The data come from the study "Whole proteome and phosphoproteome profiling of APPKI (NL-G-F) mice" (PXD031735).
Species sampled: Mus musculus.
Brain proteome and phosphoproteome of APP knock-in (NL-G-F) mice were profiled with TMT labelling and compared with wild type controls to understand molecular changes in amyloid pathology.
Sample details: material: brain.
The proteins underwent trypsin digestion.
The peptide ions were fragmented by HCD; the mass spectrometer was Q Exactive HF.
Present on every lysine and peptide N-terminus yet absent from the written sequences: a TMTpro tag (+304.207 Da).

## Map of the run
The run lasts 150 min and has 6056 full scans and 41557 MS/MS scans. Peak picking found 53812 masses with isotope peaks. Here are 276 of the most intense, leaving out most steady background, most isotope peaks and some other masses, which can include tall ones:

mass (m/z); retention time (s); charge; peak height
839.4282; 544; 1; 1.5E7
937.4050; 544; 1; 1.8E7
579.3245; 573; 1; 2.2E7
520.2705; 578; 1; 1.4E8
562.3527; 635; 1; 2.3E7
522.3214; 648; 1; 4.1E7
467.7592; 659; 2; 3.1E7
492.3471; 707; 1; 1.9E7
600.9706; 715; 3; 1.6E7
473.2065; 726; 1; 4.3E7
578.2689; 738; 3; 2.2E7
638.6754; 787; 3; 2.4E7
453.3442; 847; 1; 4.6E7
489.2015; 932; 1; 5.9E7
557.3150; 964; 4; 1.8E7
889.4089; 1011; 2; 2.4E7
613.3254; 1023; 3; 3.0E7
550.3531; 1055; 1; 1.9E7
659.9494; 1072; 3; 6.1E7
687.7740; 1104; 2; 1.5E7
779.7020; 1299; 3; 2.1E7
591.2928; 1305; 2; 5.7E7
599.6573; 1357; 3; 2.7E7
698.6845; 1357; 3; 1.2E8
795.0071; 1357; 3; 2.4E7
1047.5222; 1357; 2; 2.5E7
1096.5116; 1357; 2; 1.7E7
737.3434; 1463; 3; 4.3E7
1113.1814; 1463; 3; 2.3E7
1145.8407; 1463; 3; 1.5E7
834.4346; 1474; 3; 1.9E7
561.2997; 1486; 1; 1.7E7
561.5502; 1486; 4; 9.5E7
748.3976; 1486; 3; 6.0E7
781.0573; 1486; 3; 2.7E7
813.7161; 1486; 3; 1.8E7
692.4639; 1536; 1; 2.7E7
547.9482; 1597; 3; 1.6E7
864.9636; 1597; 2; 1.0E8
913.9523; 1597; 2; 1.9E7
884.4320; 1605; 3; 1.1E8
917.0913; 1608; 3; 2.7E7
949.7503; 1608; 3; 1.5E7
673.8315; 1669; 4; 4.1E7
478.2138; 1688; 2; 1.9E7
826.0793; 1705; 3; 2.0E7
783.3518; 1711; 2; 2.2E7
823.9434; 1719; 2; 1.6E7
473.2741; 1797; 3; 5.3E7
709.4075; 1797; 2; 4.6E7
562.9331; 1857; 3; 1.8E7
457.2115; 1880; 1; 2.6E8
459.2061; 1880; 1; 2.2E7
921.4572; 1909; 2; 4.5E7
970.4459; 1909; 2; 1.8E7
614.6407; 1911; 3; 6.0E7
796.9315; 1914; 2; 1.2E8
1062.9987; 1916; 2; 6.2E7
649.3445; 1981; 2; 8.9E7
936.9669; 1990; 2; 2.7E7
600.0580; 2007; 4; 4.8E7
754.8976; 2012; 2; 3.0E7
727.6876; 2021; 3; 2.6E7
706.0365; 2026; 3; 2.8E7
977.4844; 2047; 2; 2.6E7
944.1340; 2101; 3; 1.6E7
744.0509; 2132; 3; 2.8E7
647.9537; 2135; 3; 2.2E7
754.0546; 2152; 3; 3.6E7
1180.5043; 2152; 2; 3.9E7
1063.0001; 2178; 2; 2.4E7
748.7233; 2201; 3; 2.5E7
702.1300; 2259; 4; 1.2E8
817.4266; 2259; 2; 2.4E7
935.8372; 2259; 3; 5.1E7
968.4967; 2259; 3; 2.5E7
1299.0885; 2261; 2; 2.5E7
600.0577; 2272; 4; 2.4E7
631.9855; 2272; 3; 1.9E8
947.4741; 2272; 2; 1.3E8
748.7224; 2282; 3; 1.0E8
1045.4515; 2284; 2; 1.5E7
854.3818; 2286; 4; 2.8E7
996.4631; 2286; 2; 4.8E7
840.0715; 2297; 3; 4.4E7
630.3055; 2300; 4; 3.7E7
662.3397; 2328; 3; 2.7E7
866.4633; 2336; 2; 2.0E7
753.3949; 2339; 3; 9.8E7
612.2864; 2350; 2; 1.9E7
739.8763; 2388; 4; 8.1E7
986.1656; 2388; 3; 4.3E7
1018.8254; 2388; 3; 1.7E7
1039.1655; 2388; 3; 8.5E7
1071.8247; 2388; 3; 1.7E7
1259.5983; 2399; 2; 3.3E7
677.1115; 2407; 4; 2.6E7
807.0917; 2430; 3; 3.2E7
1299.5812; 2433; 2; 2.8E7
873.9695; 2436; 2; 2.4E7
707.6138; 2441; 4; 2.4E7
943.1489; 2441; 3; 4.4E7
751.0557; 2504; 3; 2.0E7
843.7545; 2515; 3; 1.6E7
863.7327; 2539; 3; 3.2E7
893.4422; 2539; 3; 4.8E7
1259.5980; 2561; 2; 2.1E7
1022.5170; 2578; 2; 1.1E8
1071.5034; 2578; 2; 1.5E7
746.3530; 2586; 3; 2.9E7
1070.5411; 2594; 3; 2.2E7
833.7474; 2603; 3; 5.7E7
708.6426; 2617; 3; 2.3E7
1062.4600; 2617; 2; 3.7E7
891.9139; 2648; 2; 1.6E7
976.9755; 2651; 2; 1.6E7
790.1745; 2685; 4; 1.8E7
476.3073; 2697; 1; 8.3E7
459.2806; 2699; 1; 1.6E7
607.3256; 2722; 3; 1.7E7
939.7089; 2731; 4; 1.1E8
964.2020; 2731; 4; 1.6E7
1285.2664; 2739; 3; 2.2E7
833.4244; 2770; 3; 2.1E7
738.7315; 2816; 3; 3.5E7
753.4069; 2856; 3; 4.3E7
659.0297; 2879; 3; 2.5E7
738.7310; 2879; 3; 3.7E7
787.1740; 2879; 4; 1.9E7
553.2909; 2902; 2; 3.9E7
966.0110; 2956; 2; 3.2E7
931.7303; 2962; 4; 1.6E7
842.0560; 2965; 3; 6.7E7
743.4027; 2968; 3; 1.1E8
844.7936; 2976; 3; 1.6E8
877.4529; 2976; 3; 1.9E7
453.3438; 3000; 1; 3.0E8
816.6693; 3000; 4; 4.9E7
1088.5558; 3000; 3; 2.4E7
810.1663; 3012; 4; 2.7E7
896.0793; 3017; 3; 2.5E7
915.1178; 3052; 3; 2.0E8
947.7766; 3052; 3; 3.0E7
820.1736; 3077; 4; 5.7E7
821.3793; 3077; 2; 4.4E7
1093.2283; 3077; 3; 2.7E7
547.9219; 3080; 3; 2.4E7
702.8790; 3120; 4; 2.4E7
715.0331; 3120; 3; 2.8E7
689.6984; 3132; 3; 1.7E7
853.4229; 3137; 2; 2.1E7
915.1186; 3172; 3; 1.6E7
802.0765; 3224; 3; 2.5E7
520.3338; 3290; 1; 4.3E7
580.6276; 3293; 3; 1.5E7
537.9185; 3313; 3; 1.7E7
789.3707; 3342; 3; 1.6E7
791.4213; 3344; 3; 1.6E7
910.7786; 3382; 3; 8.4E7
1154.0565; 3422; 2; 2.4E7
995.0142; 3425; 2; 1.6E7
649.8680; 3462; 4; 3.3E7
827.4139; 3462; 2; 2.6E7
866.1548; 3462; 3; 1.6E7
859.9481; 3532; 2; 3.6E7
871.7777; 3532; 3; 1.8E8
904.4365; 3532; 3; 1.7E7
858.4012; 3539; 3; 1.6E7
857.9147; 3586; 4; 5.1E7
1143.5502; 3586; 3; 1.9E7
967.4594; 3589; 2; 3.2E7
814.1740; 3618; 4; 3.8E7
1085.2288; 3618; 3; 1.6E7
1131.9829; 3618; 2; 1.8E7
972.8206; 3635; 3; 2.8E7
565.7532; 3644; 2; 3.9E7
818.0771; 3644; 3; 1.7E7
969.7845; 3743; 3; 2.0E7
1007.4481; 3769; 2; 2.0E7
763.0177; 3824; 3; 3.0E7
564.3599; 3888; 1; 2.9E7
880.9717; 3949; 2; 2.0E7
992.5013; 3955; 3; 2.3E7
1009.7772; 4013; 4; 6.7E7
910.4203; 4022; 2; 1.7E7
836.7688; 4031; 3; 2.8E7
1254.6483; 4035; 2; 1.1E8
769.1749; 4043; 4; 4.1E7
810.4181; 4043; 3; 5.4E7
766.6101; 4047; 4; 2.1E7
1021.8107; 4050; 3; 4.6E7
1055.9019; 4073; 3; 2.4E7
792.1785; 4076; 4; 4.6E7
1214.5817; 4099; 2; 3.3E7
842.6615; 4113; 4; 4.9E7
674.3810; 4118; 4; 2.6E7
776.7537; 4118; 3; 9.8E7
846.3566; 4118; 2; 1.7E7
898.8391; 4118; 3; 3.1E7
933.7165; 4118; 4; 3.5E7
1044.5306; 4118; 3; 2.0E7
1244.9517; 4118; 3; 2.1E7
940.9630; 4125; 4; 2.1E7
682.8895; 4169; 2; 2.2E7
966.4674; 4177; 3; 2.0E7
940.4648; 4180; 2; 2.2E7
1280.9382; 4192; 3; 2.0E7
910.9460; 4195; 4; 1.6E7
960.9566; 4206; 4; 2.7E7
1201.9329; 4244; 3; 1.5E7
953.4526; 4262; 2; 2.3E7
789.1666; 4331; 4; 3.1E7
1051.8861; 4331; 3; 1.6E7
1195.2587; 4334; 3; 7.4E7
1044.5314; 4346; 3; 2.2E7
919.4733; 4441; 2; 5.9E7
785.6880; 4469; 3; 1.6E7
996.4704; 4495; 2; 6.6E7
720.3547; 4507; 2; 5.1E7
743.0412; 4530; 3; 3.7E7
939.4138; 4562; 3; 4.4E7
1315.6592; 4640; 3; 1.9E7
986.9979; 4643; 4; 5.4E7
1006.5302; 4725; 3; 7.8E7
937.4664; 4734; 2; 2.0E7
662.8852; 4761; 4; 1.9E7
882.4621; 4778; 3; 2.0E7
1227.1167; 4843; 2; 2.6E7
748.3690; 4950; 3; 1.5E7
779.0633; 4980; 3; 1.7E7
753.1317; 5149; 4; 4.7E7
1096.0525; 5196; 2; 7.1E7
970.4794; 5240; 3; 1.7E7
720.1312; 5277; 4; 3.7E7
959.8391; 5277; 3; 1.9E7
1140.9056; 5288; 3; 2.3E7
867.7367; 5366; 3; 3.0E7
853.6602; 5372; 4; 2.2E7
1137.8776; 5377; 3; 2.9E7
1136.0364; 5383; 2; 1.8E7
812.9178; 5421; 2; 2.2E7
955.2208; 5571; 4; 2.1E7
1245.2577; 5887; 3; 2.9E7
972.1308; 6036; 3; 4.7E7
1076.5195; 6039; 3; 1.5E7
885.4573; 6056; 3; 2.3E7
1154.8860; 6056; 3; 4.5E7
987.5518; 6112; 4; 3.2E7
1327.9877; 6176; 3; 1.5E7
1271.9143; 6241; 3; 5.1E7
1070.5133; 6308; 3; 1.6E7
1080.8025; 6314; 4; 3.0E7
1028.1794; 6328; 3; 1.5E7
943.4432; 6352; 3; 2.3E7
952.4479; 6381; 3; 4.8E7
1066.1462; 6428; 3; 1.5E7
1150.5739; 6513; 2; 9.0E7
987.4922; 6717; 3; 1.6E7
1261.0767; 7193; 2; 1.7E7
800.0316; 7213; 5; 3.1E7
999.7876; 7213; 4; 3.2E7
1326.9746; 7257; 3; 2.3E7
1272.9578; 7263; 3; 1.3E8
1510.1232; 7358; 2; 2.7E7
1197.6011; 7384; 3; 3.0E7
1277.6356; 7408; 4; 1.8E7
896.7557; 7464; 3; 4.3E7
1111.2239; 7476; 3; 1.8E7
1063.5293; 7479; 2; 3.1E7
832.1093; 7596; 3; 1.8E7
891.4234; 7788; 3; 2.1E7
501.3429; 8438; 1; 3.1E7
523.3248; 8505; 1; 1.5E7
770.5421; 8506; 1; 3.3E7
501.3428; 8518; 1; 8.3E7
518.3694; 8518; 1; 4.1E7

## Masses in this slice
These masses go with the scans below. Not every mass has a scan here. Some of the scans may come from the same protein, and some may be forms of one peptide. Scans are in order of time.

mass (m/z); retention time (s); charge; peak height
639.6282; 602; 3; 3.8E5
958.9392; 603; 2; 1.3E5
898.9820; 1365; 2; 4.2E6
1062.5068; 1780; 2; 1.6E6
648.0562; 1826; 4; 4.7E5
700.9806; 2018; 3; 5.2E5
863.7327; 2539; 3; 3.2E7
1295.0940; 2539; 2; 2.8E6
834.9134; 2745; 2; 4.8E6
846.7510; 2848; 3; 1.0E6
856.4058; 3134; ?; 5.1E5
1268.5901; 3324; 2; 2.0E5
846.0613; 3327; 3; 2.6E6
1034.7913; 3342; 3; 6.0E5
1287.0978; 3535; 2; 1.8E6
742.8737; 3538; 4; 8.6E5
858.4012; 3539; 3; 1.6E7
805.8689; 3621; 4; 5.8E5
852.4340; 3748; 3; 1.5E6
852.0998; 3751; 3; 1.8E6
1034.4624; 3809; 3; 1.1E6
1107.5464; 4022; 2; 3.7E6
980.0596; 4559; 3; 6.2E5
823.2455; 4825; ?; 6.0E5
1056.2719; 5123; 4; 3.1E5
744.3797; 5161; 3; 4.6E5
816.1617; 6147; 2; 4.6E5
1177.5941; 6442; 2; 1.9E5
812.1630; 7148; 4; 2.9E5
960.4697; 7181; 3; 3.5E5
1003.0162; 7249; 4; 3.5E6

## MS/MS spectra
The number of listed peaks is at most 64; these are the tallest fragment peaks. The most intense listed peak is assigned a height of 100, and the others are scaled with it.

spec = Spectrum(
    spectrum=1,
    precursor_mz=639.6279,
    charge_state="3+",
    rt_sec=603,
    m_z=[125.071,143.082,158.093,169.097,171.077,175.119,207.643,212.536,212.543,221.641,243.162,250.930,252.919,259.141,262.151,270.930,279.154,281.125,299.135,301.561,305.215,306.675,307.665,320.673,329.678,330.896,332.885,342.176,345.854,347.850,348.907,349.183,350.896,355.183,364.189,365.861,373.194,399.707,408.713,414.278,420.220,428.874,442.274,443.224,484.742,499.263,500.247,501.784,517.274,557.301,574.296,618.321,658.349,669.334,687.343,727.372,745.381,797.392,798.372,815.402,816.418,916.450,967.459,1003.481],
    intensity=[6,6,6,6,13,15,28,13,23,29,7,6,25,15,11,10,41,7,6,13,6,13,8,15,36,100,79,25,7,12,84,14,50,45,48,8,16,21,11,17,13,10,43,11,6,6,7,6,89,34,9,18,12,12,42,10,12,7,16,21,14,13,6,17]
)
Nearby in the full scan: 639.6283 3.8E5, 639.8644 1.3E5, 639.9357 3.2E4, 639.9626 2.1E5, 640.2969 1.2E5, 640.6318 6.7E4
Assignments: 175.119 is y1, 262.151 is y2, 349.183 is y3, 420.220 is y4, 517.274 is y5, 259.141 is y5 2+, 618.321 is y6, 442.274 is b1, 221.641 is b1 2+, 557.301 is b2, 279.154 is b2 2+, 658.349 is b3, 329.678 is b3 2+, 745.381 is b4, 373.194 is b4 2+, 816.418 is b5, 408.713 is b5 2+, 158.093 is y1-NH3, 499.263 is y5-H2O, 500.247 is y5-NH3, 687.343 is y7-H3PO4, 815.402 is y8-H3PO4, 916.450 is y9-H3PO4, 1003.481 is y10-H3PO4, 320.673 is b3-H2O 2+, 727.372 is b4-H2O, 364.189 is b4-H2O 2+, 399.707 is b5-H2O 2+, 443.224 is b6-H2O 2+, 414.278 is a1, 169.097 is internal-PA, 305.215 is whole tag
First choice: HDTSASTQS[+79.9663]TPASSR
Estimated confidence: 0.85
Runners-up: HDTSASTQST[+79.9663]PASSR 0.10

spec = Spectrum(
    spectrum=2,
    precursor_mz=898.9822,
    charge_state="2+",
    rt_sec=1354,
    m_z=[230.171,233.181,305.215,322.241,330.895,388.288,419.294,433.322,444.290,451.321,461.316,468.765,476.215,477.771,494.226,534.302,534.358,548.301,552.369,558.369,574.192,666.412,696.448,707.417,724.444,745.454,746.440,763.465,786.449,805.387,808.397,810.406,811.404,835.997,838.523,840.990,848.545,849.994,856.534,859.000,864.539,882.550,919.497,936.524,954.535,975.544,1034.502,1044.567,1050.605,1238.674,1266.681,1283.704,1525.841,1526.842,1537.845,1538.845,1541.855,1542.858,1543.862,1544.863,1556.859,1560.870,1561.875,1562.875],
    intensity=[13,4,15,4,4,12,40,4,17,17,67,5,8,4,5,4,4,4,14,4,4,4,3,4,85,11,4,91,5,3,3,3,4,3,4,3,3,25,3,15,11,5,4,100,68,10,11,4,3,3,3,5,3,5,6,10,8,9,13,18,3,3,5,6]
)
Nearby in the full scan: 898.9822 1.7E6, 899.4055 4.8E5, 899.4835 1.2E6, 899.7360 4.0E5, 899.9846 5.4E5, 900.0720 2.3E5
Assignments: 451.321 is y1, 552.369 is y2, 666.412 is y3, 763.465 is y4, 975.544 is y6, 461.316 is b1, 558.369 is b2, 1034.502 is b6, 534.358 is y2-H2O, 745.454 is y4-H2O, 746.440 is y4-NH3, 1044.567 is y7-H3PO4, 1238.674 is y9-H3PO4, 724.444 is b4-H3PO4, 805.387 is b4-NH3, 936.524 is b6-H3PO4, 468.765 is b6-H3PO4 2+, 433.322 is a1, 849.994 is p-H3PO4 2+, 574.192 is internal-PPS[+79.9663]PD, 305.215 is whole tag
First choice: RPPS[+79.9663]PDPNTK
Estimated confidence: 0.99

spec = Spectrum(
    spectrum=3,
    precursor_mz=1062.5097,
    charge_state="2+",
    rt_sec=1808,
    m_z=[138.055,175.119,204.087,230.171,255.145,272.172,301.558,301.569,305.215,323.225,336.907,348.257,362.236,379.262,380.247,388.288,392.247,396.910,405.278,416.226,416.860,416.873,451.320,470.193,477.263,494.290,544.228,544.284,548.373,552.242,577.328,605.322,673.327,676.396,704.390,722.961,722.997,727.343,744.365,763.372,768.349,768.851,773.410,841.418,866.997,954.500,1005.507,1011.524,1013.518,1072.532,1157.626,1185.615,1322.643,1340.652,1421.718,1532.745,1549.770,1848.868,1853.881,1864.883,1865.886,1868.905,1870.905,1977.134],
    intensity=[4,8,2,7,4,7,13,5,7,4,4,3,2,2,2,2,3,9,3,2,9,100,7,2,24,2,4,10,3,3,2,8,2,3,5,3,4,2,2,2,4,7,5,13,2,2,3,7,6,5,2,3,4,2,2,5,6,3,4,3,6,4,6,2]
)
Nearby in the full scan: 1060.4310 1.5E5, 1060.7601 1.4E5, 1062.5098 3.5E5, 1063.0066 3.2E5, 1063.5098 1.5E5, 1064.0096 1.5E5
Assignments: 175.119 is y1, 272.172 is y2, 416.226 is y4, 544.284 is y5, 673.327 is y6, 744.365 is y7, 841.418 is y8, 954.500 is y9, 1011.524 is y10, 362.236 is b1, 477.263 is b2, 605.322 is b3, 704.390 is b4, 255.145 is y2-NH3, 727.343 is y7-NH3, 1322.643 is y13-H3PO4, 1421.718 is y14-H3PO4, 1549.770 is y15-H3PO4, 773.410 is b5-H3PO4, 1072.532 is b8-H3PO4, 1185.615 is b9-H3PO4, 577.328 is a3, 676.396 is a4, 1013.518 is p-H3PO4 2+, 305.215 is whole tag
First choice: GDQVS[+79.9663]QNGLPAEQGSPR
Estimated confidence: 0.99

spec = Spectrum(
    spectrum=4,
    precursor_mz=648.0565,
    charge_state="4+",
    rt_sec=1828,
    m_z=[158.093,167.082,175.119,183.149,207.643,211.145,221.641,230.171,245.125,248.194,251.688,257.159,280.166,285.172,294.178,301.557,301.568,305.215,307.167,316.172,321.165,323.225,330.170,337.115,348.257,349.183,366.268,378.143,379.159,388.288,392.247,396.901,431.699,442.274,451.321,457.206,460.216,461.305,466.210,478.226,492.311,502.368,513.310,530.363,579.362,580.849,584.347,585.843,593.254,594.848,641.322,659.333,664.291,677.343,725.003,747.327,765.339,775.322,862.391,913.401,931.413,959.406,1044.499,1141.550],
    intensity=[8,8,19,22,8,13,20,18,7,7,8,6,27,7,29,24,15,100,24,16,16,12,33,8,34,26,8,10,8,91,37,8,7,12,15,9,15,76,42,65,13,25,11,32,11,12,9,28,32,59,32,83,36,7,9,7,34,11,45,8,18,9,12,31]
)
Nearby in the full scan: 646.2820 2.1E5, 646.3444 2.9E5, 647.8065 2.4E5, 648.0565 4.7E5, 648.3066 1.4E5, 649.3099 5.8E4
Assignments: 175.119 is y1, 349.183 is y3, 478.226 is y4, 593.254 is y5, 664.291 is y6, 765.339 is y7, 862.391 is y8, 431.699 is y8 2+, 392.247 is b1, 158.093 is y1-NH3, 245.125 is y2-NH3, 460.216 is y4-H2O, 747.327 is y7-H2O, 931.413 is y9-H3PO4, 466.210 is y9-H3PO4 2+, 1044.499 is y10-H3PO4, 1141.550 is y11-H3PO4, 378.143 is internal-PLS[+79.9663], 305.215 is whole tag
First choice: SM[+15.9949]S[+79.9663]DPKPLS[+79.9663]PTADESSR
Estimated confidence: 0.85
Runners-up: another sequence or form 0.15

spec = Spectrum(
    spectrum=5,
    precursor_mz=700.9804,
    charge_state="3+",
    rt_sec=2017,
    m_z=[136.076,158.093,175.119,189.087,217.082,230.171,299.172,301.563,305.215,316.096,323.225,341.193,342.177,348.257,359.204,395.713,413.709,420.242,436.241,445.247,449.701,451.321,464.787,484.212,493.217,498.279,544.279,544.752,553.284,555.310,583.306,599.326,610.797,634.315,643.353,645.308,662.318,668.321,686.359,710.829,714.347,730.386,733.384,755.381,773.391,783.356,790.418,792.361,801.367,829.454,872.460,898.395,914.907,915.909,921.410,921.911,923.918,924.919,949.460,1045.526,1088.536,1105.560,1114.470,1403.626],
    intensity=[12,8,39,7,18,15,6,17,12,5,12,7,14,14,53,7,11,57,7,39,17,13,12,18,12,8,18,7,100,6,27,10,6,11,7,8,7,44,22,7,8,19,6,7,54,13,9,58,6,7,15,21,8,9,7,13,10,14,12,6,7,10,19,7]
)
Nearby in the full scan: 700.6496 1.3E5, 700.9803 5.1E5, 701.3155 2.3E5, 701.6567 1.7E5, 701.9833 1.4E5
Assignments: 175.119 is y1, 359.204 is y3, 790.418 is y7, 395.713 is y7 2+, 445.247 is y8 2+, 1105.560 is y10, 553.284 is y10 2+, 610.797 is y11 2+, 420.242 is b1, 583.306 is b2, 714.347 is b3, 158.093 is y1-NH3, 341.193 is y3-H2O, 342.177 is y3-NH3, 498.279 is y4-NH3, 599.326 is y5-NH3, 773.391 is y7-NH3, 872.460 is y8-NH3, 436.241 is y8-H2O 2+, 1088.536 is y10-NH3, 544.279 is y10-H2O 2+, 645.308 is y12-H3PO4 2+, 710.829 is y13-H3PO4 2+, 792.361 is y14-H3PO4 2+, 898.395 is b5-H3PO4, 1114.470 is b7-H3PO4, 555.310 is a2, 668.321 is p-H3PO4 3+, 189.087 is internal-ST, 217.082 is internal-SE, 136.076 is Y immonium, 305.215 is whole tag
First choice: DYMS[+79.9663]DSEVSSTRPSR
Estimated confidence: 0.99

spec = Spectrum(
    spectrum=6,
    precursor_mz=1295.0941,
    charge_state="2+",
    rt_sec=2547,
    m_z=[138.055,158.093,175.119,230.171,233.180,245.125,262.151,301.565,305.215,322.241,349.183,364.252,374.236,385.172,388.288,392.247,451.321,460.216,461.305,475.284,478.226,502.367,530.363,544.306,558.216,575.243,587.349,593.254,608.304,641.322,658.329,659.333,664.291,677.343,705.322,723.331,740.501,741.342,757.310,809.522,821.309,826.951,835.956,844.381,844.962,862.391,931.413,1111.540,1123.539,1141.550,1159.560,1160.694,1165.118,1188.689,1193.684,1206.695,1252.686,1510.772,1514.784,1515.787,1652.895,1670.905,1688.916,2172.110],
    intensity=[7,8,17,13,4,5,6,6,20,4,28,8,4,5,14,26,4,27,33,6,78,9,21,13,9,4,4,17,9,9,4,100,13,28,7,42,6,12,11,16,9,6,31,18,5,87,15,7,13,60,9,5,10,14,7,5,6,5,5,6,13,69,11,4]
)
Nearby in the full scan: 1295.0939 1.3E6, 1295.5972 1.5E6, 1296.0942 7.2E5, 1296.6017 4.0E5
Same neutral mass as scan 4, at another charge, but 12 min later. Recurring here: that scan's b1, y1, y3, y4, y5, y6 and y8.
Assignments: 175.119 is y1, 262.151 is y2, 349.183 is y3, 478.226 is y4, 593.254 is y5, 664.291 is y6, 862.391 is y8, 392.247 is b1, 821.309 is b4, 158.093 is y1-NH3, 245.125 is y2-NH3, 460.216 is y4-H2O, 575.243 is y5-H2O, 844.381 is y8-H2O, 931.413 is y9-H3PO4, 1141.550 is y11-H3PO4, 1670.905 is y13-H3PO4, 835.956 is y13-H3PO4 2+, 475.284 is b2-CH4SO, 608.304 is b3-H3PO4, 723.331 is b4-H3PO4, 757.310 is b4-CH4SO, 1252.686 is b6-H3PO4, 364.252 is a1, 385.172 is internal-PTAD, 502.367 is internal-PK-CO, 530.363 is internal-PK, 740.501 is internal-PKPL, 305.215 is whole tag
First choice: SM[+15.9949]S[+79.9663]DPKPLS[+79.9663]PTADESSR
Estimated confidence: 0.90
Runners-up: S[+79.9663]M[+15.9949]SDPKPLS[+79.9663]PTADESSR 0.05

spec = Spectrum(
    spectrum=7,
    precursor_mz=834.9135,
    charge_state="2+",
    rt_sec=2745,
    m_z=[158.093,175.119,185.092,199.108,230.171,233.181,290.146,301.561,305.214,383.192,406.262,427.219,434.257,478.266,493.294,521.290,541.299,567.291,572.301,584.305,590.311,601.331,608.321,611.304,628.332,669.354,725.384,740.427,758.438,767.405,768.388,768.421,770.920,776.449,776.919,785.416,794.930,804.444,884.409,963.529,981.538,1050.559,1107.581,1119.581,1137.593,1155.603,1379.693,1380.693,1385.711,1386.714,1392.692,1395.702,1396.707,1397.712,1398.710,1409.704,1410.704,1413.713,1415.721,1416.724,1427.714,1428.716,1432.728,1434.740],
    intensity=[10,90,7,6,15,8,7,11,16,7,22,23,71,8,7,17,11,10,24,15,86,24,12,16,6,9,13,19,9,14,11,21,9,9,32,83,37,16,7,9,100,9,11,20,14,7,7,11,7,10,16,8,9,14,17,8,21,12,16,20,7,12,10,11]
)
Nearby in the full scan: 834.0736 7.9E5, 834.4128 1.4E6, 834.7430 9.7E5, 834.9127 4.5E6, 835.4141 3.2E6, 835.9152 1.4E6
Assignments: 175.119 is y1, 290.146 is y2, 601.331 is y5, 785.416 is y7, 981.538 is y9, 434.257 is b1, 521.290 is b2, 884.409 is b5, 158.093 is y1-NH3, 584.305 is y5-NH3, 767.405 is y7-H2O, 768.388 is y7-NH3, 963.529 is y9-H2O, 1050.559 is y10-H3PO4, 1137.593 is y11-H3PO4, 590.311 is b3-H3PO4, 406.262 is a1, 493.294 is a2, 185.092 is internal-PS, 199.108 is internal-PT, 383.192 is internal-PSPT, 427.219 is internal-PTLD, 478.266 is internal-PVPSP, 611.304 is internal-PSPTLD, 305.214 is whole tag
First choice: ESS[+79.9663]PVPSPTLDR
Estimated confidence: 0.99

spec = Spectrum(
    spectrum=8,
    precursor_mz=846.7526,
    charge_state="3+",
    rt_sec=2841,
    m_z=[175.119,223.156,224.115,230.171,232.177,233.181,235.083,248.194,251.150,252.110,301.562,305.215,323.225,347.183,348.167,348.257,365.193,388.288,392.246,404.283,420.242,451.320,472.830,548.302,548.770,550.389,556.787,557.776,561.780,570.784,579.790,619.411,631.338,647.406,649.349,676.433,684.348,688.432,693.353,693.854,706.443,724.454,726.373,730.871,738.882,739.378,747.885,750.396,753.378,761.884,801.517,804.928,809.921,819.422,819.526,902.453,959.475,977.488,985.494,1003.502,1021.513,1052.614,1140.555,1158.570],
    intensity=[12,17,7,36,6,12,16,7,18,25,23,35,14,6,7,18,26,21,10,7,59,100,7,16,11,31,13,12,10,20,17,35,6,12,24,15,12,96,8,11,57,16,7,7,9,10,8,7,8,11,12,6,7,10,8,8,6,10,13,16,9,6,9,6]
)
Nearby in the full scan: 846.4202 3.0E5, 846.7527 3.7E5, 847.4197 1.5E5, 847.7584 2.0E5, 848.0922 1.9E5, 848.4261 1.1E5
Assignments: 451.320 is y1, 550.389 is y2, 420.242 is b1, 548.302 is b2, 649.349 is b3, 750.396 is b4, 619.411 is y3-H3PO4, 706.443 is y4-H3PO4, 819.526 is y5-H3PO4, 631.338 is b3-H2O, 819.422 is b5-H3PO4, 1021.513 is b7-H3PO4, 1158.570 is b8-H3PO4, 579.790 is b8-H3PO4 2+, 693.353 is b10-H3PO4 2+, 761.884 is b11-H3PO4 2+, 392.246 is a1, 365.193 is internal-HIN, 305.215 is whole tag, 693.854 is b10-H3PO4 2+ iso1
First choice: DQTTS[+79.9663]TTHINHISS[+79.9663]VK with an M+1 precursor
Estimated confidence: 0.40
Runners-up: DQTTSTT[+79.9663]HINHISS[+79.9663]VK with an M+1 precursor 0.30; DQTTST[+79.9663]THINHISS[+79.9663]VK with an M+1 precursor 0.15; another sequence or form 0.15

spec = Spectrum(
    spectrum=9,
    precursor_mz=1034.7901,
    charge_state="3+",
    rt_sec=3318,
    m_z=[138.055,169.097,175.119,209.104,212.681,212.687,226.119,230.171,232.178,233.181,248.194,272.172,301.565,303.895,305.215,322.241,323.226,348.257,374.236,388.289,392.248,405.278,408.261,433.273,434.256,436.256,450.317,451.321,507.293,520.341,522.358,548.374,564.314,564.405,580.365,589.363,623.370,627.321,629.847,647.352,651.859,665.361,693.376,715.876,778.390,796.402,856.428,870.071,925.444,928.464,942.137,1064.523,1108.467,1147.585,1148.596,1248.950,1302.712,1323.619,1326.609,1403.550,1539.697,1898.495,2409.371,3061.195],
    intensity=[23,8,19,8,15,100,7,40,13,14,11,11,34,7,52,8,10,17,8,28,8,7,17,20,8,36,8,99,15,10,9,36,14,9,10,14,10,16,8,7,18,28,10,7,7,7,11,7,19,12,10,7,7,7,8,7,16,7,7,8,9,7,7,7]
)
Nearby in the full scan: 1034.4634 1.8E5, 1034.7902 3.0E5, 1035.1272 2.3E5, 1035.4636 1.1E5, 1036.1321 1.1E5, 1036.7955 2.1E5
Assignments: 451.321 is y1, 436.256 is b1, 507.293 is b2, 564.314 is b3, 665.361 is b4, 796.402 is b5, 925.444 is b6, 520.341 is y2-H2O, 647.352 is b4-H2O, 778.390 is b5-H2O, 408.261 is a1, 305.215 is whole tag
First choice: MAGTMETS[+79.9663]EM[+15.9949]VN[+0.9840]GAAEQRT[+79.9663]SSK with an M+1 precursor
Estimated confidence: 0.25
Runners-up: MAGTMETSEM[+15.9949]VNGAAEQRT[+79.9663]SS[+79.9663]K with an M+2 precursor 0.15; MAGTMETSEM[+15.9949]VNGAAEQRTS[+79.9663]S[+79.9663]K with an M+2 precursor 0.15; MAGTMETS[+79.9663]EM[+15.9949]VNGAAEQRTSS[+79.9663]K with an M+2 precursor 0.10; another sequence or form 0.35

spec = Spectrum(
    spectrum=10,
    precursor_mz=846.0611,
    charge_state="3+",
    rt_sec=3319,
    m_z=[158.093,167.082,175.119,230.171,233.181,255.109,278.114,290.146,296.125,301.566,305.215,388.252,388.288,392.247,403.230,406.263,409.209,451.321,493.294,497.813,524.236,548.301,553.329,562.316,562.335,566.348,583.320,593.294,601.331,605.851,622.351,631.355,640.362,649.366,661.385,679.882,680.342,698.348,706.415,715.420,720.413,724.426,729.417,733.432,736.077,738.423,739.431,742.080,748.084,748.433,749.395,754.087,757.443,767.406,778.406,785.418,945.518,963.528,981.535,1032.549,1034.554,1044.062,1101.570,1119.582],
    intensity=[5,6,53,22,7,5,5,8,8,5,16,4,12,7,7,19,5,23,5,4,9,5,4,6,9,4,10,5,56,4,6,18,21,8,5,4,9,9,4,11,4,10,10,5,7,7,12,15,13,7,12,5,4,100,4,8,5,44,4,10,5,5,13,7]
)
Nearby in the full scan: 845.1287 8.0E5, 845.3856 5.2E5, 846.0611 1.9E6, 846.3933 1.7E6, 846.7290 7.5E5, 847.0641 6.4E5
Against scan 7, this peptide measures about 867.35 Da heavier. The peaks in common include scan 7's y1, y2 and y5.
Assignments: 175.119 is y1, 290.146 is y2, 403.230 is y3, 601.331 is y5, 406.263 is b1, 493.294 is b2, 158.093 is y1-NH3, 583.320 is y5-H2O, 767.406 is y7-H3PO4, 963.528 is y9-H3PO4, 562.316 is b3-H3PO4, 497.813 is b4-H3PO4 2+, 562.335 is b5-H3PO4 2+, 605.851 is b6-H3PO4 2+, 305.215 is whole tag
First choice: TSS[+79.9663]KESS[+79.9663]PVPS[+79.9663]PTLDR
Estimated confidence: 0.90

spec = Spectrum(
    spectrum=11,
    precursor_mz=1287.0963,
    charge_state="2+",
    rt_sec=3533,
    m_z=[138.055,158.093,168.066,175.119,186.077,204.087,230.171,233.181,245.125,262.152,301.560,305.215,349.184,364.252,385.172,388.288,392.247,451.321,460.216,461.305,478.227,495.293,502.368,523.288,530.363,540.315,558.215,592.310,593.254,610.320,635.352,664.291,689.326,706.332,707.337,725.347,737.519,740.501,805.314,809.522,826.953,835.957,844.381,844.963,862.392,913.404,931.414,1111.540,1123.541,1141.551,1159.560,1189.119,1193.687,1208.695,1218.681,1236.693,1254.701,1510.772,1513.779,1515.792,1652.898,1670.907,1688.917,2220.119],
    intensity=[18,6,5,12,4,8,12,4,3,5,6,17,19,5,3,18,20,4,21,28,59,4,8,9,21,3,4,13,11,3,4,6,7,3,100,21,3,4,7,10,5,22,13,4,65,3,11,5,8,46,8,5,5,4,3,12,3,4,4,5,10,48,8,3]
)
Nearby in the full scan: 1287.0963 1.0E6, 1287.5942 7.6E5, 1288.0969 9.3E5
Compared with scan 6, the neutral mass is about 16.00 Da lighter. The peaks in common include that scan's b1, y1, y2, y3, y4, y5, y6 and y8. Moved by the same mass: scan 6's b4 to 805.314.
Assignments: 175.119 is y1, 262.152 is y2, 349.184 is y3, 478.227 is y4, 593.254 is y5, 664.291 is y6, 862.392 is y8, 392.247 is b1, 523.288 is b2, 805.314 is b4, 158.093 is y1-NH3, 245.125 is y2-NH3, 460.216 is y4-H2O, 844.381 is y8-H2O, 931.414 is y9-H3PO4, 1141.551 is y11-H3PO4, 1670.907 is y13-H3PO4, 835.957 is y13-H3PO4 2+, 592.310 is b3-H3PO4, 707.337 is b4-H3PO4, 1236.693 is b6-H3PO4, 364.252 is a1, 495.293 is a2, 385.172 is internal-PTAD, 502.368 is internal-PK-CO, 530.363 is internal-PK, 740.501 is internal-PKPL, 305.215 is whole tag
First choice: SMS[+79.9663]DPKPLS[+79.9663]PTADESSR
Estimated confidence: 0.99

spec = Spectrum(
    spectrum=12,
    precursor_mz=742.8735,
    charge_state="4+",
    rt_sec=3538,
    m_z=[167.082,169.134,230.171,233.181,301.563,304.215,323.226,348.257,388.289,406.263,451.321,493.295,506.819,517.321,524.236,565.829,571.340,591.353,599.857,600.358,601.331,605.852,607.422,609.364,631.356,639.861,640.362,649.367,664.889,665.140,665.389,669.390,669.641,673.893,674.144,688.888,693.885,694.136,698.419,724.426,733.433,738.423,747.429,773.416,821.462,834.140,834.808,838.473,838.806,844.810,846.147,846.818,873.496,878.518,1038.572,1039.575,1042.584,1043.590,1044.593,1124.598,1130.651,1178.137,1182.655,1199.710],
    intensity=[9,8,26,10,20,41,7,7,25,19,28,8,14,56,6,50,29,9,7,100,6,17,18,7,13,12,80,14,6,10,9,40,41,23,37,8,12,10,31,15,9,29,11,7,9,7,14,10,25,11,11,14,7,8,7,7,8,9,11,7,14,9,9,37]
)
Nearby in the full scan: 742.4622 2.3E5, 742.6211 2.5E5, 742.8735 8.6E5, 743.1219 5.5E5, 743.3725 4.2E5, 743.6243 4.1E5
Compared with scan 10, this peptide measures about 432.30 Da heavier. Recurring here: that scan's b1 and b2. Shifted by that mass: that scan's y1 to 607.422 (y2 here).
Assignments: 451.321 is y1, 607.422 is y2, 304.215 is y2 2+, 517.321 is y6 2+, 406.263 is b1, 493.295 is b2, 506.819 is b4 2+, 571.340 is b5 2+, 1199.710 is y8-H3PO4, 600.358 is y8-H3PO4 2+, 698.419 is y10-H3PO4 2+, 605.852 is b6-H3PO4 2+
First choice: TSSKES[+79.9663]S[+79.9663]PVPS[+79.9663]PTLDRK
Estimated confidence: 0.98

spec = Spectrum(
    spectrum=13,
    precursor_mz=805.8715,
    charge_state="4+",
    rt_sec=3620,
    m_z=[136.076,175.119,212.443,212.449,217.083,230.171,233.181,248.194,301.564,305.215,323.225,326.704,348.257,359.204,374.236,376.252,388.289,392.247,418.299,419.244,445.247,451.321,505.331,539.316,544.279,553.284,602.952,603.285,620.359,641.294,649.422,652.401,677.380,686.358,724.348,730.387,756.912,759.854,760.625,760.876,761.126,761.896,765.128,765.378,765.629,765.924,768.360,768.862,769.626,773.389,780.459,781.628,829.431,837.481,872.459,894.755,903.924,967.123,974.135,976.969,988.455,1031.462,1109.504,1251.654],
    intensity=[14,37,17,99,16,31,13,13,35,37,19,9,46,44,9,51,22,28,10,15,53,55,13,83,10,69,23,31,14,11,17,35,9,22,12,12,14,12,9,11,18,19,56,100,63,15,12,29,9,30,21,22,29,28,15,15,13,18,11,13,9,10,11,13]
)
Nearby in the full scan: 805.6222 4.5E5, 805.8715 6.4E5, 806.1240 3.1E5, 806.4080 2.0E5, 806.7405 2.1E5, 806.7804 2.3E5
Assignments: 175.119 is y1, 359.204 is y3, 445.247 is y8 2+, 553.284 is y10 2+, 376.252 is b1, 539.316 is b2, 652.401 is b3, 780.459 is b4, 837.481 is b5, 1251.654 is b9, 761.896 is b11 2+, 686.358 is y6-NH3, 773.389 is y7-NH3, 872.459 is y8-NH3, 544.279 is y10-H2O 2+, 348.257 is a1, 136.076 is Y immonium, 305.215 is whole tag
First choice: AYLQGVAEDRDY[+79.9663]M[+15.9949]SDSEVSSTRPSR with an M+1 precursor
Estimated confidence: 0.45
Runners-up: AYLQGVAEDRDYM[+15.9949]S[+79.9663]DSEVSSTRPSR with an M+1 precursor 0.35; AYLQGVAEDRDYM[+15.9949]SDS[+79.9663]EVSSTRPSR with an M+1 precursor 0.05

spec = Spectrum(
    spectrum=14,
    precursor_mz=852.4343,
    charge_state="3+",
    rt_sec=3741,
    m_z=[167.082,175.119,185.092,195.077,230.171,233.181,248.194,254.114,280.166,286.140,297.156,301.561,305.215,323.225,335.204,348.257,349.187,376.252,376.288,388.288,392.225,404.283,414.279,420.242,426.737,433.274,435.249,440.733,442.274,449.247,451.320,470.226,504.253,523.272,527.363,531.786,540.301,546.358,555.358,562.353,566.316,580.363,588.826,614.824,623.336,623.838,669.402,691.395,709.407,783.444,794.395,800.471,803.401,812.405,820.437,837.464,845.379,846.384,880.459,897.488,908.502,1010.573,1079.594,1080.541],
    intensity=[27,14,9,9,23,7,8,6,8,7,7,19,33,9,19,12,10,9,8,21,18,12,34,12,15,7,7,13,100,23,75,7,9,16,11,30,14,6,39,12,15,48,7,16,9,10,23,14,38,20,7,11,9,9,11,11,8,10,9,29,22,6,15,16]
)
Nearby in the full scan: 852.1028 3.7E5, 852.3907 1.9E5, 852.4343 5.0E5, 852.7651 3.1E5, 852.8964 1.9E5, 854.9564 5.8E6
Assignments: 451.320 is y1, 580.363 is y2, 709.407 is y3, 837.464 is y4, 908.502 is y5, 1080.541 is y7, 442.274 is b1, 555.358 is b2, 669.402 is b3, 335.204 is b3 2+, 783.444 is b4, 392.225 is b4 2+, 897.488 is b5, 449.247 is b5 2+, 1010.573 is b6, 562.353 is y2-H2O, 691.395 is y3-H2O, 820.437 is y4-NH3, 880.459 is b5-NH3, 440.733 is b5-NH3 2+, 1079.594 is b7-H3PO4, 540.301 is b7-H3PO4 2+, 588.826 is b8-H3PO4 2+, 414.279 is a1, 527.363 is a2, 167.082 is internal-PS-H2O, 185.092 is internal-PS, 286.140 is internal-LGD, 470.226 is internal-PSLGD, 305.215 is whole tag
First choice: HINNNLS[+79.9663]PSLGDAQEEK with an M+1 precursor
Estimated confidence: 0.99

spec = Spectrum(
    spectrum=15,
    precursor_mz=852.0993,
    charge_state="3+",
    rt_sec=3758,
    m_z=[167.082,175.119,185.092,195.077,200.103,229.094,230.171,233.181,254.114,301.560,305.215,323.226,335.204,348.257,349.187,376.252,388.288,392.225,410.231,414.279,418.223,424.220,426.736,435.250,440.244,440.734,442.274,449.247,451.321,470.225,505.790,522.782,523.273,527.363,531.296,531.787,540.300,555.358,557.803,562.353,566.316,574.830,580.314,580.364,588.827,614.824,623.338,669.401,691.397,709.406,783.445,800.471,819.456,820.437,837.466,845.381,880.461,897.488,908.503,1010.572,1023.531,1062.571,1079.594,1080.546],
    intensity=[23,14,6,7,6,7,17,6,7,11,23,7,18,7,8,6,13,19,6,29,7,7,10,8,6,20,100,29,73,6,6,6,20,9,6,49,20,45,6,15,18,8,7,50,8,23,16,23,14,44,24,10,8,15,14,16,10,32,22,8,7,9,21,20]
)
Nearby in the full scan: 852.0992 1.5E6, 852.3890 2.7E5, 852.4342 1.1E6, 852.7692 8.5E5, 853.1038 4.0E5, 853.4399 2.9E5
Assignments: 451.321 is y1, 580.364 is y2, 709.406 is y3, 837.466 is y4, 908.503 is y5, 1023.531 is y6, 1080.546 is y7, 442.274 is b1, 555.358 is b2, 669.401 is b3, 335.204 is b3 2+, 783.445 is b4, 392.225 is b4 2+, 897.488 is b5, 449.247 is b5 2+, 1010.572 is b6, 505.790 is b6 2+, 562.353 is y2-H2O, 691.397 is y3-H2O, 819.456 is y4-H2O, 820.437 is y4-NH3, 410.231 is y4-H2O 2+, 880.461 is b5-NH3, 440.244 is b5-H2O 2+, 440.734 is b5-NH3 2+, 1079.594 is b7-H3PO4, 540.300 is b7-H3PO4 2+, 588.827 is b8-H3PO4 2+, 414.279 is a1, 527.363 is a2, 167.082 is internal-PS-H2O, 185.092 is internal-PS, 200.103 is internal-AQ, 229.094 is internal-NN, 470.225 is internal-PSLGD, 305.215 is whole tag
First choice: HINNNLS[+79.9663]PSLGDAQEEK
Estimated confidence: 0.99

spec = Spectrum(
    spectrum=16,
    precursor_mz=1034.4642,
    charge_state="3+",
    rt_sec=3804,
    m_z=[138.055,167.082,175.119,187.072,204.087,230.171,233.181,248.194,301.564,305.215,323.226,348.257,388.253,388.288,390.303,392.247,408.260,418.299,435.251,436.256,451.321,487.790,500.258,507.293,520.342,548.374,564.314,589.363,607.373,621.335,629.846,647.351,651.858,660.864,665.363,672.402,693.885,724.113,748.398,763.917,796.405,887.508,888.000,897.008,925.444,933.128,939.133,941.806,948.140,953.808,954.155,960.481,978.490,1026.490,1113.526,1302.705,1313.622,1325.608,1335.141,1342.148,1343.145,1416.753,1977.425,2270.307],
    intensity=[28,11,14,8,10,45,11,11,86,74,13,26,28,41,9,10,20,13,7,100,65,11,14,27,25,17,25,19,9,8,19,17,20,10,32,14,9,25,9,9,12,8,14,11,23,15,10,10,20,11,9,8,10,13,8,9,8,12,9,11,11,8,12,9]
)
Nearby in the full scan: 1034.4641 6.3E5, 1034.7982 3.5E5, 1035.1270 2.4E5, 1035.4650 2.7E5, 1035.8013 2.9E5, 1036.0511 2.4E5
Assignments: 451.321 is y1, 436.256 is b1, 507.293 is b2, 564.314 is b3, 665.363 is b4, 796.405 is b5, 925.444 is b6, 1026.490 is b7, 1113.526 is b8, 520.342 is y2-H3PO4, 607.373 is y3-H3PO4, 647.351 is b4-H2O, 1325.608 is b10-CH4SO, 408.260 is a1, 305.215 is whole tag
First choice: MAGTMETSEM[+15.9949]VNGAAEQRT[+79.9663]SS[+79.9663]K with an M+1 precursor
Estimated confidence: 0.65
Runners-up: MAGTMETS[+79.9663]EM[+15.9949]VNGAAEQRTSS[+79.9663]K with an M+1 precursor 0.20; MAGTMETSEM[+15.9949]VNGAAEQRTS[+79.9663]S[+79.9663]K with an M+1 precursor 0.05

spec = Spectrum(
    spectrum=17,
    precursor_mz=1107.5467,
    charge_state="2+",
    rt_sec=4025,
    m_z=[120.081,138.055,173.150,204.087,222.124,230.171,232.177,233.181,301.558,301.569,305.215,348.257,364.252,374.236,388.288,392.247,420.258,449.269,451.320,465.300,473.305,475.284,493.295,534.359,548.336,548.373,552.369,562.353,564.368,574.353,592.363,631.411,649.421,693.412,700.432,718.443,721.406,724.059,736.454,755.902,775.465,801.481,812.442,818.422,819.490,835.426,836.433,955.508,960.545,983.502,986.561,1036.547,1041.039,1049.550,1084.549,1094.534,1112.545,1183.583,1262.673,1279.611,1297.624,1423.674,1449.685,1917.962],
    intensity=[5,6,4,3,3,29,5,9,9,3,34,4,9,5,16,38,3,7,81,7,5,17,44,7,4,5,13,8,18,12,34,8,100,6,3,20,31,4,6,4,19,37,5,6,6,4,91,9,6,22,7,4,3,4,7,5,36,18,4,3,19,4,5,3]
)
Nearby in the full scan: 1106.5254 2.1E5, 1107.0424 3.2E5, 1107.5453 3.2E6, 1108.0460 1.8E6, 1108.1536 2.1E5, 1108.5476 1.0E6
Assignments: 451.320 is y1, 552.369 is y2, 649.421 is y3, 392.247 is b1, 493.295 is b2, 592.363 is b3, 721.406 is b4, 836.433 is b5, 983.502 is b6, 1112.545 is b7, 1183.583 is b8, 1297.624 is b9, 534.359 is y2-H2O, 631.411 is y3-H2O, 718.443 is y4-H3PO4, 819.490 is y5-H3PO4, 475.284 is b2-H2O, 574.353 is b3-H2O, 818.422 is b5-H2O, 1094.534 is b7-H2O, 1279.611 is b9-H2O, 364.252 is a1, 465.300 is a2, 564.368 is a3, 693.412 is a4, 955.508 is a6, 1084.549 is a7, 120.081 is F immonium, 305.215 is whole tag
First choice: STVEDFEANTS[+79.9663]PTK
Estimated confidence: 0.70
Runners-up: STVEDFEANT[+79.9663]SPTK 0.25

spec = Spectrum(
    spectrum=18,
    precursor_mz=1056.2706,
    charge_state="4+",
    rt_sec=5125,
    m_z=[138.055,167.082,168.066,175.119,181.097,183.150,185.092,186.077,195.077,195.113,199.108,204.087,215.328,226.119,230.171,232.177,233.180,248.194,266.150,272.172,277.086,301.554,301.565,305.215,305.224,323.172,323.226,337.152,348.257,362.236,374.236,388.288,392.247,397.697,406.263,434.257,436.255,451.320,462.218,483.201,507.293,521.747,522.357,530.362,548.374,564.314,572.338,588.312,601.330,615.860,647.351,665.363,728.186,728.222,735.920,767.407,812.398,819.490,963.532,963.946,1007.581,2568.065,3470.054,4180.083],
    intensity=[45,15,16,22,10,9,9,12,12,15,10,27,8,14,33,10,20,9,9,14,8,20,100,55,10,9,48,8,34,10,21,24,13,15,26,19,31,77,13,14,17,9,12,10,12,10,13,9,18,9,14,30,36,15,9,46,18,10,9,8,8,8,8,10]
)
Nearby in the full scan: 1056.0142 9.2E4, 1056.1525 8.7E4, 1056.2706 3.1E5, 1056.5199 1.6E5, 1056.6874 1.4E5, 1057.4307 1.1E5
Assignments: 175.119 is y1, 601.330 is y5, 436.255 is b1, 507.293 is b2, 564.314 is b3, 665.363 is b4, 812.398 is b5, 767.407 is y7-H2O, 963.532 is y9-H2O, 647.351 is b4-H2O, 305.215 is whole tag
First choice: MAGTM[+15.9949]ETSEM[+15.9949]VNGAAEQRTSSKESSPVPSPTLDR
Estimated confidence: 0.60
Runners-up: another sequence or form 0.40

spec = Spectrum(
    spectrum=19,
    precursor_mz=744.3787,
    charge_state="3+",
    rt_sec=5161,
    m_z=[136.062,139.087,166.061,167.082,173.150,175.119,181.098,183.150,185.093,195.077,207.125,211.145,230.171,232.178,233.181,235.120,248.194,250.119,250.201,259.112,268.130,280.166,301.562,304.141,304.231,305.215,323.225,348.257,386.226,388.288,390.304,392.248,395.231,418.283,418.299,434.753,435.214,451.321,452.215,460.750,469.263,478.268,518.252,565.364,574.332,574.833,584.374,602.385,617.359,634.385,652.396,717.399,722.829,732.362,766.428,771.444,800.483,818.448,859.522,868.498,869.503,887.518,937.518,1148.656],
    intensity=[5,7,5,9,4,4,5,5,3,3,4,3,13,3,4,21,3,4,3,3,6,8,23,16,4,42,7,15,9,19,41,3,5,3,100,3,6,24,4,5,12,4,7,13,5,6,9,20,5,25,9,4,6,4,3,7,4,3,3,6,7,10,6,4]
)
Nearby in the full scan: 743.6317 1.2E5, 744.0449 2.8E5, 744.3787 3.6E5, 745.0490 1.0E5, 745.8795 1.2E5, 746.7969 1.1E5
Assignments: 451.321 is y1, 565.364 is y2, 732.362 is y3, 435.214 is y4 2+, 418.299 is b1, 602.385 is b3, 800.483 is b5, 887.518 is b6, 634.385 is y3-H3PO4, 771.444 is y4-H3PO4, 386.226 is y4-H3PO4 2+, 868.498 is y5-H3PO4, 434.753 is y5-H3PO4 2+, 518.252 is y6-H3PO4 2+, 584.374 is b3-H2O, 869.503 is b6-H2O, 390.304 is a1, 859.522 is a6, 167.082 is internal-PS-H2O, 183.150 is internal-PL-CO, 185.093 is internal-PS, 207.125 is internal-PH-CO, 211.145 is internal-PL, 235.120 is internal-PH, 305.215 is whole tag
First choice: LPSPTSPLS[+79.9663]PHS[+79.9663]NK with an M+1 precursor
Estimated confidence: 0.95

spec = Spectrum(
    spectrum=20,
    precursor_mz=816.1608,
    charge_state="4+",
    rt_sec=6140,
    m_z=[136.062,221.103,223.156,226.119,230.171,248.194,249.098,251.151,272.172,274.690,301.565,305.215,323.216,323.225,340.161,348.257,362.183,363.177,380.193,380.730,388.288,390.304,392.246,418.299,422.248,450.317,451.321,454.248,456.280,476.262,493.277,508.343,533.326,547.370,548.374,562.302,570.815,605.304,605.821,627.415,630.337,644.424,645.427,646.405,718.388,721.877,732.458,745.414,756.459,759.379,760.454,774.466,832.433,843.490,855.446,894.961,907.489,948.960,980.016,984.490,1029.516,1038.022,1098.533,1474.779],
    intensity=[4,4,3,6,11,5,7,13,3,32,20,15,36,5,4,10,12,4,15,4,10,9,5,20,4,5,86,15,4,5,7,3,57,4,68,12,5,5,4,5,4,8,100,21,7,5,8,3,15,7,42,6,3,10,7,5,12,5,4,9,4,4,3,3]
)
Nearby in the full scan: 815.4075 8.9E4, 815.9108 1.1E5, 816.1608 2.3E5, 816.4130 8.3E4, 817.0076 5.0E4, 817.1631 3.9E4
Assignments: 451.321 is y1, 548.374 is y2, 274.690 is y2 2+, 645.427 is y3, 323.216 is y3 2+, 774.466 is y4, 980.016 is y14 2+, 418.299 is b1, 533.326 is b2, 646.405 is b3, 760.454 is b4, 907.489 is b5, 627.415 is y3-H2O, 756.459 is y4-H2O, 843.490 is b5-CH4SO, 948.960 is b14-H3PO4 2+, 390.304 is a1, 732.458 is a4, 223.156 is internal-HL-CO, 226.119 is internal-PQ, 251.151 is internal-HL, 340.161 is internal-NPQ, 362.183 is internal-HLE-H2O, 363.177 is internal-PQH, 380.193 is internal-HLE, 476.262 is internal-PQHL, 493.277 is internal-HLEL, 605.304 is internal-PQHLE, 718.388 is internal-PQHLEL, 305.215 is whole tag
First choice: LDLNM[+15.9949]LS[+79.9663]DSENPQHLELHEPPK with an M+1 precursor
Estimated confidence: 0.80
Runners-up: LDLNM[+15.9949]LSDS[+79.9663]ENPQHLELHEPPK with an M+1 precursor 0.15

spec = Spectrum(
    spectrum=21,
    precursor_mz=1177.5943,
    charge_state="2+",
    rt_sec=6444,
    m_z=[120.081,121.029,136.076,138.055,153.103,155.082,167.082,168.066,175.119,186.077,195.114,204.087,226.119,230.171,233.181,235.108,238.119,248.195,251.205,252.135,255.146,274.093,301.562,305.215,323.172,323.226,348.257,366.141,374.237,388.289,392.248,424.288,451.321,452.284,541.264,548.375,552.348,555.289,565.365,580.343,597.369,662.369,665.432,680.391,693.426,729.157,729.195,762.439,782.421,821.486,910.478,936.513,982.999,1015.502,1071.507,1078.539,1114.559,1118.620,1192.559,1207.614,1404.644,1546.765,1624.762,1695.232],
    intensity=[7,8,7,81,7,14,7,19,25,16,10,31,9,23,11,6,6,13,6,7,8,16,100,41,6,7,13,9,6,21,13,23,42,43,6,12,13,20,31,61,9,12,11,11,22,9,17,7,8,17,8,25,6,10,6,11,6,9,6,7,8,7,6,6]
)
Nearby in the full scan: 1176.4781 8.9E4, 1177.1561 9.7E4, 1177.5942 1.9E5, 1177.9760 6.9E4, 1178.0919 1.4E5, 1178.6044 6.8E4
Assignments: 451.321 is y1, 565.365 is y2, 680.391 is y3, 910.478 is y5, 452.284 is b1, 580.343 is b2, 693.426 is b3, 821.486 is b4, 936.513 is b5, 1207.614 is y8-H3PO4, 1118.620 is b7-H3PO4, 424.288 is a1, 552.348 is a2, 665.432 is a3, 120.081 is F immonium, 305.215 is whole tag
First choice: FQIQDIS[+79.9663]VETEDNK
Estimated confidence: 0.98

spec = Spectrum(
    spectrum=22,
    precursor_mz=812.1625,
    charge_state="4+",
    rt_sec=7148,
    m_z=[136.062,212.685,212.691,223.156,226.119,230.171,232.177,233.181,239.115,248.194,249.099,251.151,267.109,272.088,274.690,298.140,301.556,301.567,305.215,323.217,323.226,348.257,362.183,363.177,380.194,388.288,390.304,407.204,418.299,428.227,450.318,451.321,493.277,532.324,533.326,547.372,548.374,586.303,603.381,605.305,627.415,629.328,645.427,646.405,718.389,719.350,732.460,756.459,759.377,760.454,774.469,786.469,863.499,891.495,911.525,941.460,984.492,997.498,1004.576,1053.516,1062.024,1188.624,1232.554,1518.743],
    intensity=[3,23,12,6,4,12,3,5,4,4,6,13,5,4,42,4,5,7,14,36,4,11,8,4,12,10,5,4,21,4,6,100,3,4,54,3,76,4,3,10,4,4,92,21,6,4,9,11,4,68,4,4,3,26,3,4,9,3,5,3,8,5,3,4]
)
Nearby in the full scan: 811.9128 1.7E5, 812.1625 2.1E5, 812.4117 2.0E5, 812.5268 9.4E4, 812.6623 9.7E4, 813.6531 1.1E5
Assignments: 451.321 is y1, 548.374 is y2, 274.690 is y2 2+, 645.427 is y3, 323.217 is y3 2+, 774.469 is y4, 911.525 is y5, 418.299 is b1, 533.326 is b2, 646.405 is b3, 760.454 is b4, 891.495 is b5, 1004.576 is b6, 627.415 is y3-H2O, 756.459 is y4-H2O, 1188.624 is b8-H3PO4, 1518.743 is b11-H3PO4, 997.498 is b15-H3PO4 2+, 1062.024 is b16-H3PO4 2+, 390.304 is a1, 732.460 is a4, 863.499 is a5, 223.156 is internal-HL-CO, 226.119 is internal-PQ, 239.115 is internal-HE-CO, 249.099 is internal-HE-H2O, 251.151 is internal-HL, 267.109 is internal-HE, 362.183 is internal-HLE-H2O, 363.177 is internal-PQH, 380.194 is internal-HLE, 493.277 is internal-HLEL, 605.305 is internal-PQHLE, 718.389 is internal-PQHLEL, 305.215 is whole tag
First choice: LDLNMLS[+79.9663]DSENPQHLELHEPPK with an M+1 precursor
Estimated confidence: 0.75
Runners-up: LDLNMLSDS[+79.9663]ENPQHLELHEPPK with an M+1 precursor 0.25

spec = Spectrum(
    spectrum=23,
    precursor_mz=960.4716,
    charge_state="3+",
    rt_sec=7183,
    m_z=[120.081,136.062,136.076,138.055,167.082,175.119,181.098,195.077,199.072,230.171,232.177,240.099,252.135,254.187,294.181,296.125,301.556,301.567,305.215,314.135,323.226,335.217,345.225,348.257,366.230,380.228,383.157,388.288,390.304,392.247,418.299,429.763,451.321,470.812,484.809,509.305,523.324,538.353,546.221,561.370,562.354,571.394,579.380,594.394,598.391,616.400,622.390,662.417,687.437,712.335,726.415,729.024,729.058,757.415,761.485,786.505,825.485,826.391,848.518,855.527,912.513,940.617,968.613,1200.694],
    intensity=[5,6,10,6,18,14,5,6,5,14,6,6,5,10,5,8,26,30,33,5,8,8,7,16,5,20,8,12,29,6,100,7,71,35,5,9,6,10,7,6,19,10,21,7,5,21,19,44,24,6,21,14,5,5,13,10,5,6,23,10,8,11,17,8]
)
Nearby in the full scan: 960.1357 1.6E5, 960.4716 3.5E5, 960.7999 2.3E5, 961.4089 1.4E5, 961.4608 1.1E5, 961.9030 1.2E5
Assignments: 451.321 is y1, 579.380 is y2, 726.415 is y3, 825.485 is y4, 912.513 is y5, 418.299 is b1, 616.400 is b3, 687.437 is b4, 786.505 is b5, 561.370 is y2-H2O, 562.354 is y2-NH3, 662.417 is y3-CH4SO, 761.485 is y4-CH4SO, 848.518 is y5-CH4SO, 598.391 is b3-H2O, 855.527 is b6-H3PO4, 968.613 is b7-H3PO4, 390.304 is a1, 296.125 is internal-PTD-H2O, 314.135 is internal-PTD, 136.076 is Y immonium, 305.215 is whole tag
First choice: LPTAVS[+79.9663]LYS[+79.9663]PTDEQSVM[+15.9949]QK with an M+1 precursor
Estimated confidence: 0.80
Runners-up: LPTAVS[+79.9663]LYSPT[+79.9663]DEQSVM[+15.9949]QK with an M+1 precursor 0.10; LPTAVS[+79.9663]LY[+79.9663]SPTDEQSVM[+15.9949]QK with an M+1 precursor 0.05

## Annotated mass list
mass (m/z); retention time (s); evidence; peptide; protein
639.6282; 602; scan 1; HDTSASTQS[+79.9663]TPASSR (site uncertain); Sptbn1
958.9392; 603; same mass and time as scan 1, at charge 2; HDTSASTQS[+79.9663]TPASSR (site uncertain); Sptbn1
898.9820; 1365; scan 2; RPPS[+79.9663]PDPNTK; Sptbn1
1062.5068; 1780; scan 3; GDQVS[+79.9663]QNGLPAEQGSPR; Sptbn1
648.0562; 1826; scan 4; SM[+15.9949]S[+79.9663]DPKPLS[+79.9663]PTADESSR; Pclo
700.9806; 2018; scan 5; DYMS[+79.9663]DSEVSSTRPSR; Pclo
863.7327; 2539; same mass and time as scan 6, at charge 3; SM[+15.9949]S[+79.9663]DPKPLS[+79.9663]PTADESSR (site uncertain); Pclo
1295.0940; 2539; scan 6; SM[+15.9949]S[+79.9663]DPKPLS[+79.9663]PTADESSR (site uncertain); Pclo
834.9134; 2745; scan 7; ESS[+79.9663]PVPSPTLDR; Sptbn1
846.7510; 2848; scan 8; DQTTS[+79.9663]TTHINHISS[+79.9663]VK with an M+1 precursor (site uncertain); Fam171b
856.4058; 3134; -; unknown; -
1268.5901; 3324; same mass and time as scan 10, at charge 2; TSS[+79.9663]KESS[+79.9663]PVPS[+79.9663]PTLDR; Sptbn1
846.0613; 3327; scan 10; TSS[+79.9663]KESS[+79.9663]PVPS[+79.9663]PTLDR; Sptbn1
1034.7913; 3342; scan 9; MAGTMETS[+79.9663]EM[+15.9949]VN[+0.9840]GAAEQRT[+79.9663]SSK with an M+1 precursor (only a guess); Sptbn1, if the peptide is right
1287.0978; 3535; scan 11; SMS[+79.9663]DPKPLS[+79.9663]PTADESSR; Pclo
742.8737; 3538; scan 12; TSSKES[+79.9663]S[+79.9663]PVPS[+79.9663]PTLDRK; Sptbn1
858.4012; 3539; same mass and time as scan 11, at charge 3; SMS[+79.9663]DPKPLS[+79.9663]PTADESSR; Pclo
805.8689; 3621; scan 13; AYLQGVAEDRDY[+79.9663]M[+15.9949]SDSEVSSTRPSR with an M+1 precursor (site uncertain); Pclo
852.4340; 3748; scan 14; HINNNLS[+79.9663]PSLGDAQEEK with an M+1 precursor; Fam171b
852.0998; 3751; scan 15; HINNNLS[+79.9663]PSLGDAQEEK; Fam171b
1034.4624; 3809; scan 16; MAGTMETSEM[+15.9949]VNGAAEQRT[+79.9663]SS[+79.9663]K with an M+1 precursor (site uncertain); Sptbn1
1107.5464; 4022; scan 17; STVEDFEANTS[+79.9663]PTK (site uncertain); Fam171b
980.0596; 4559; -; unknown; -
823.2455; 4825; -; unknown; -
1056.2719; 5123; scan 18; MAGTM[+15.9949]ETSEM[+15.9949]VNGAAEQRTSSKESSPVPSPTLDR (uncertain); Sptbn1, if the peptide is right
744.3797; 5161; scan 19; LPSPTSPLS[+79.9663]PHS[+79.9663]NK with an M+1 precursor; Pclo
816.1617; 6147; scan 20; LDLNM[+15.9949]LS[+79.9663]DSENPQHLELHEPPK with an M+1 precursor (site uncertain); Pclo
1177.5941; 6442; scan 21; FQIQDIS[+79.9663]VETEDNK; Sptbn1
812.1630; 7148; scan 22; LDLNMLS[+79.9663]DSENPQHLELHEPPK with an M+1 precursor (site uncertain); Pclo
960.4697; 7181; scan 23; LPTAVS[+79.9663]LYS[+79.9663]PTDEQSVM[+15.9949]QK with an M+1 precursor (site uncertain); Pclo
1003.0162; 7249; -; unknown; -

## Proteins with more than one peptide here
- Scans 1, 2, 3, 7, 10, 12, 16 and 21: 8 peptides of Spectrin beta chain, non-erythrocytic 1 (Sptbn1, Q62261). These scans cover residues 157-170, 2099-2108, 2123-2174 and 2310-2324 of its 2363 residues. Scans 9 and 18 may belong here too.
- Scans 4, 5, 6, 11, 13, 19, 20, 22 and 23: 6 peptides of Protein piccolo (Pclo, Q9QYX7). These scans cover residues 1821-1839, 2487-2500, 3608-3624, 3750-3774 and 4516-4537 of its 5068 residues.
- Scans 8, 14, 15 and 17: 3 peptides of Protein FAM171B (Fam171b, Q14CH0). These scans cover residues 401-416, 495-511 and 782-795 of its 825 residues.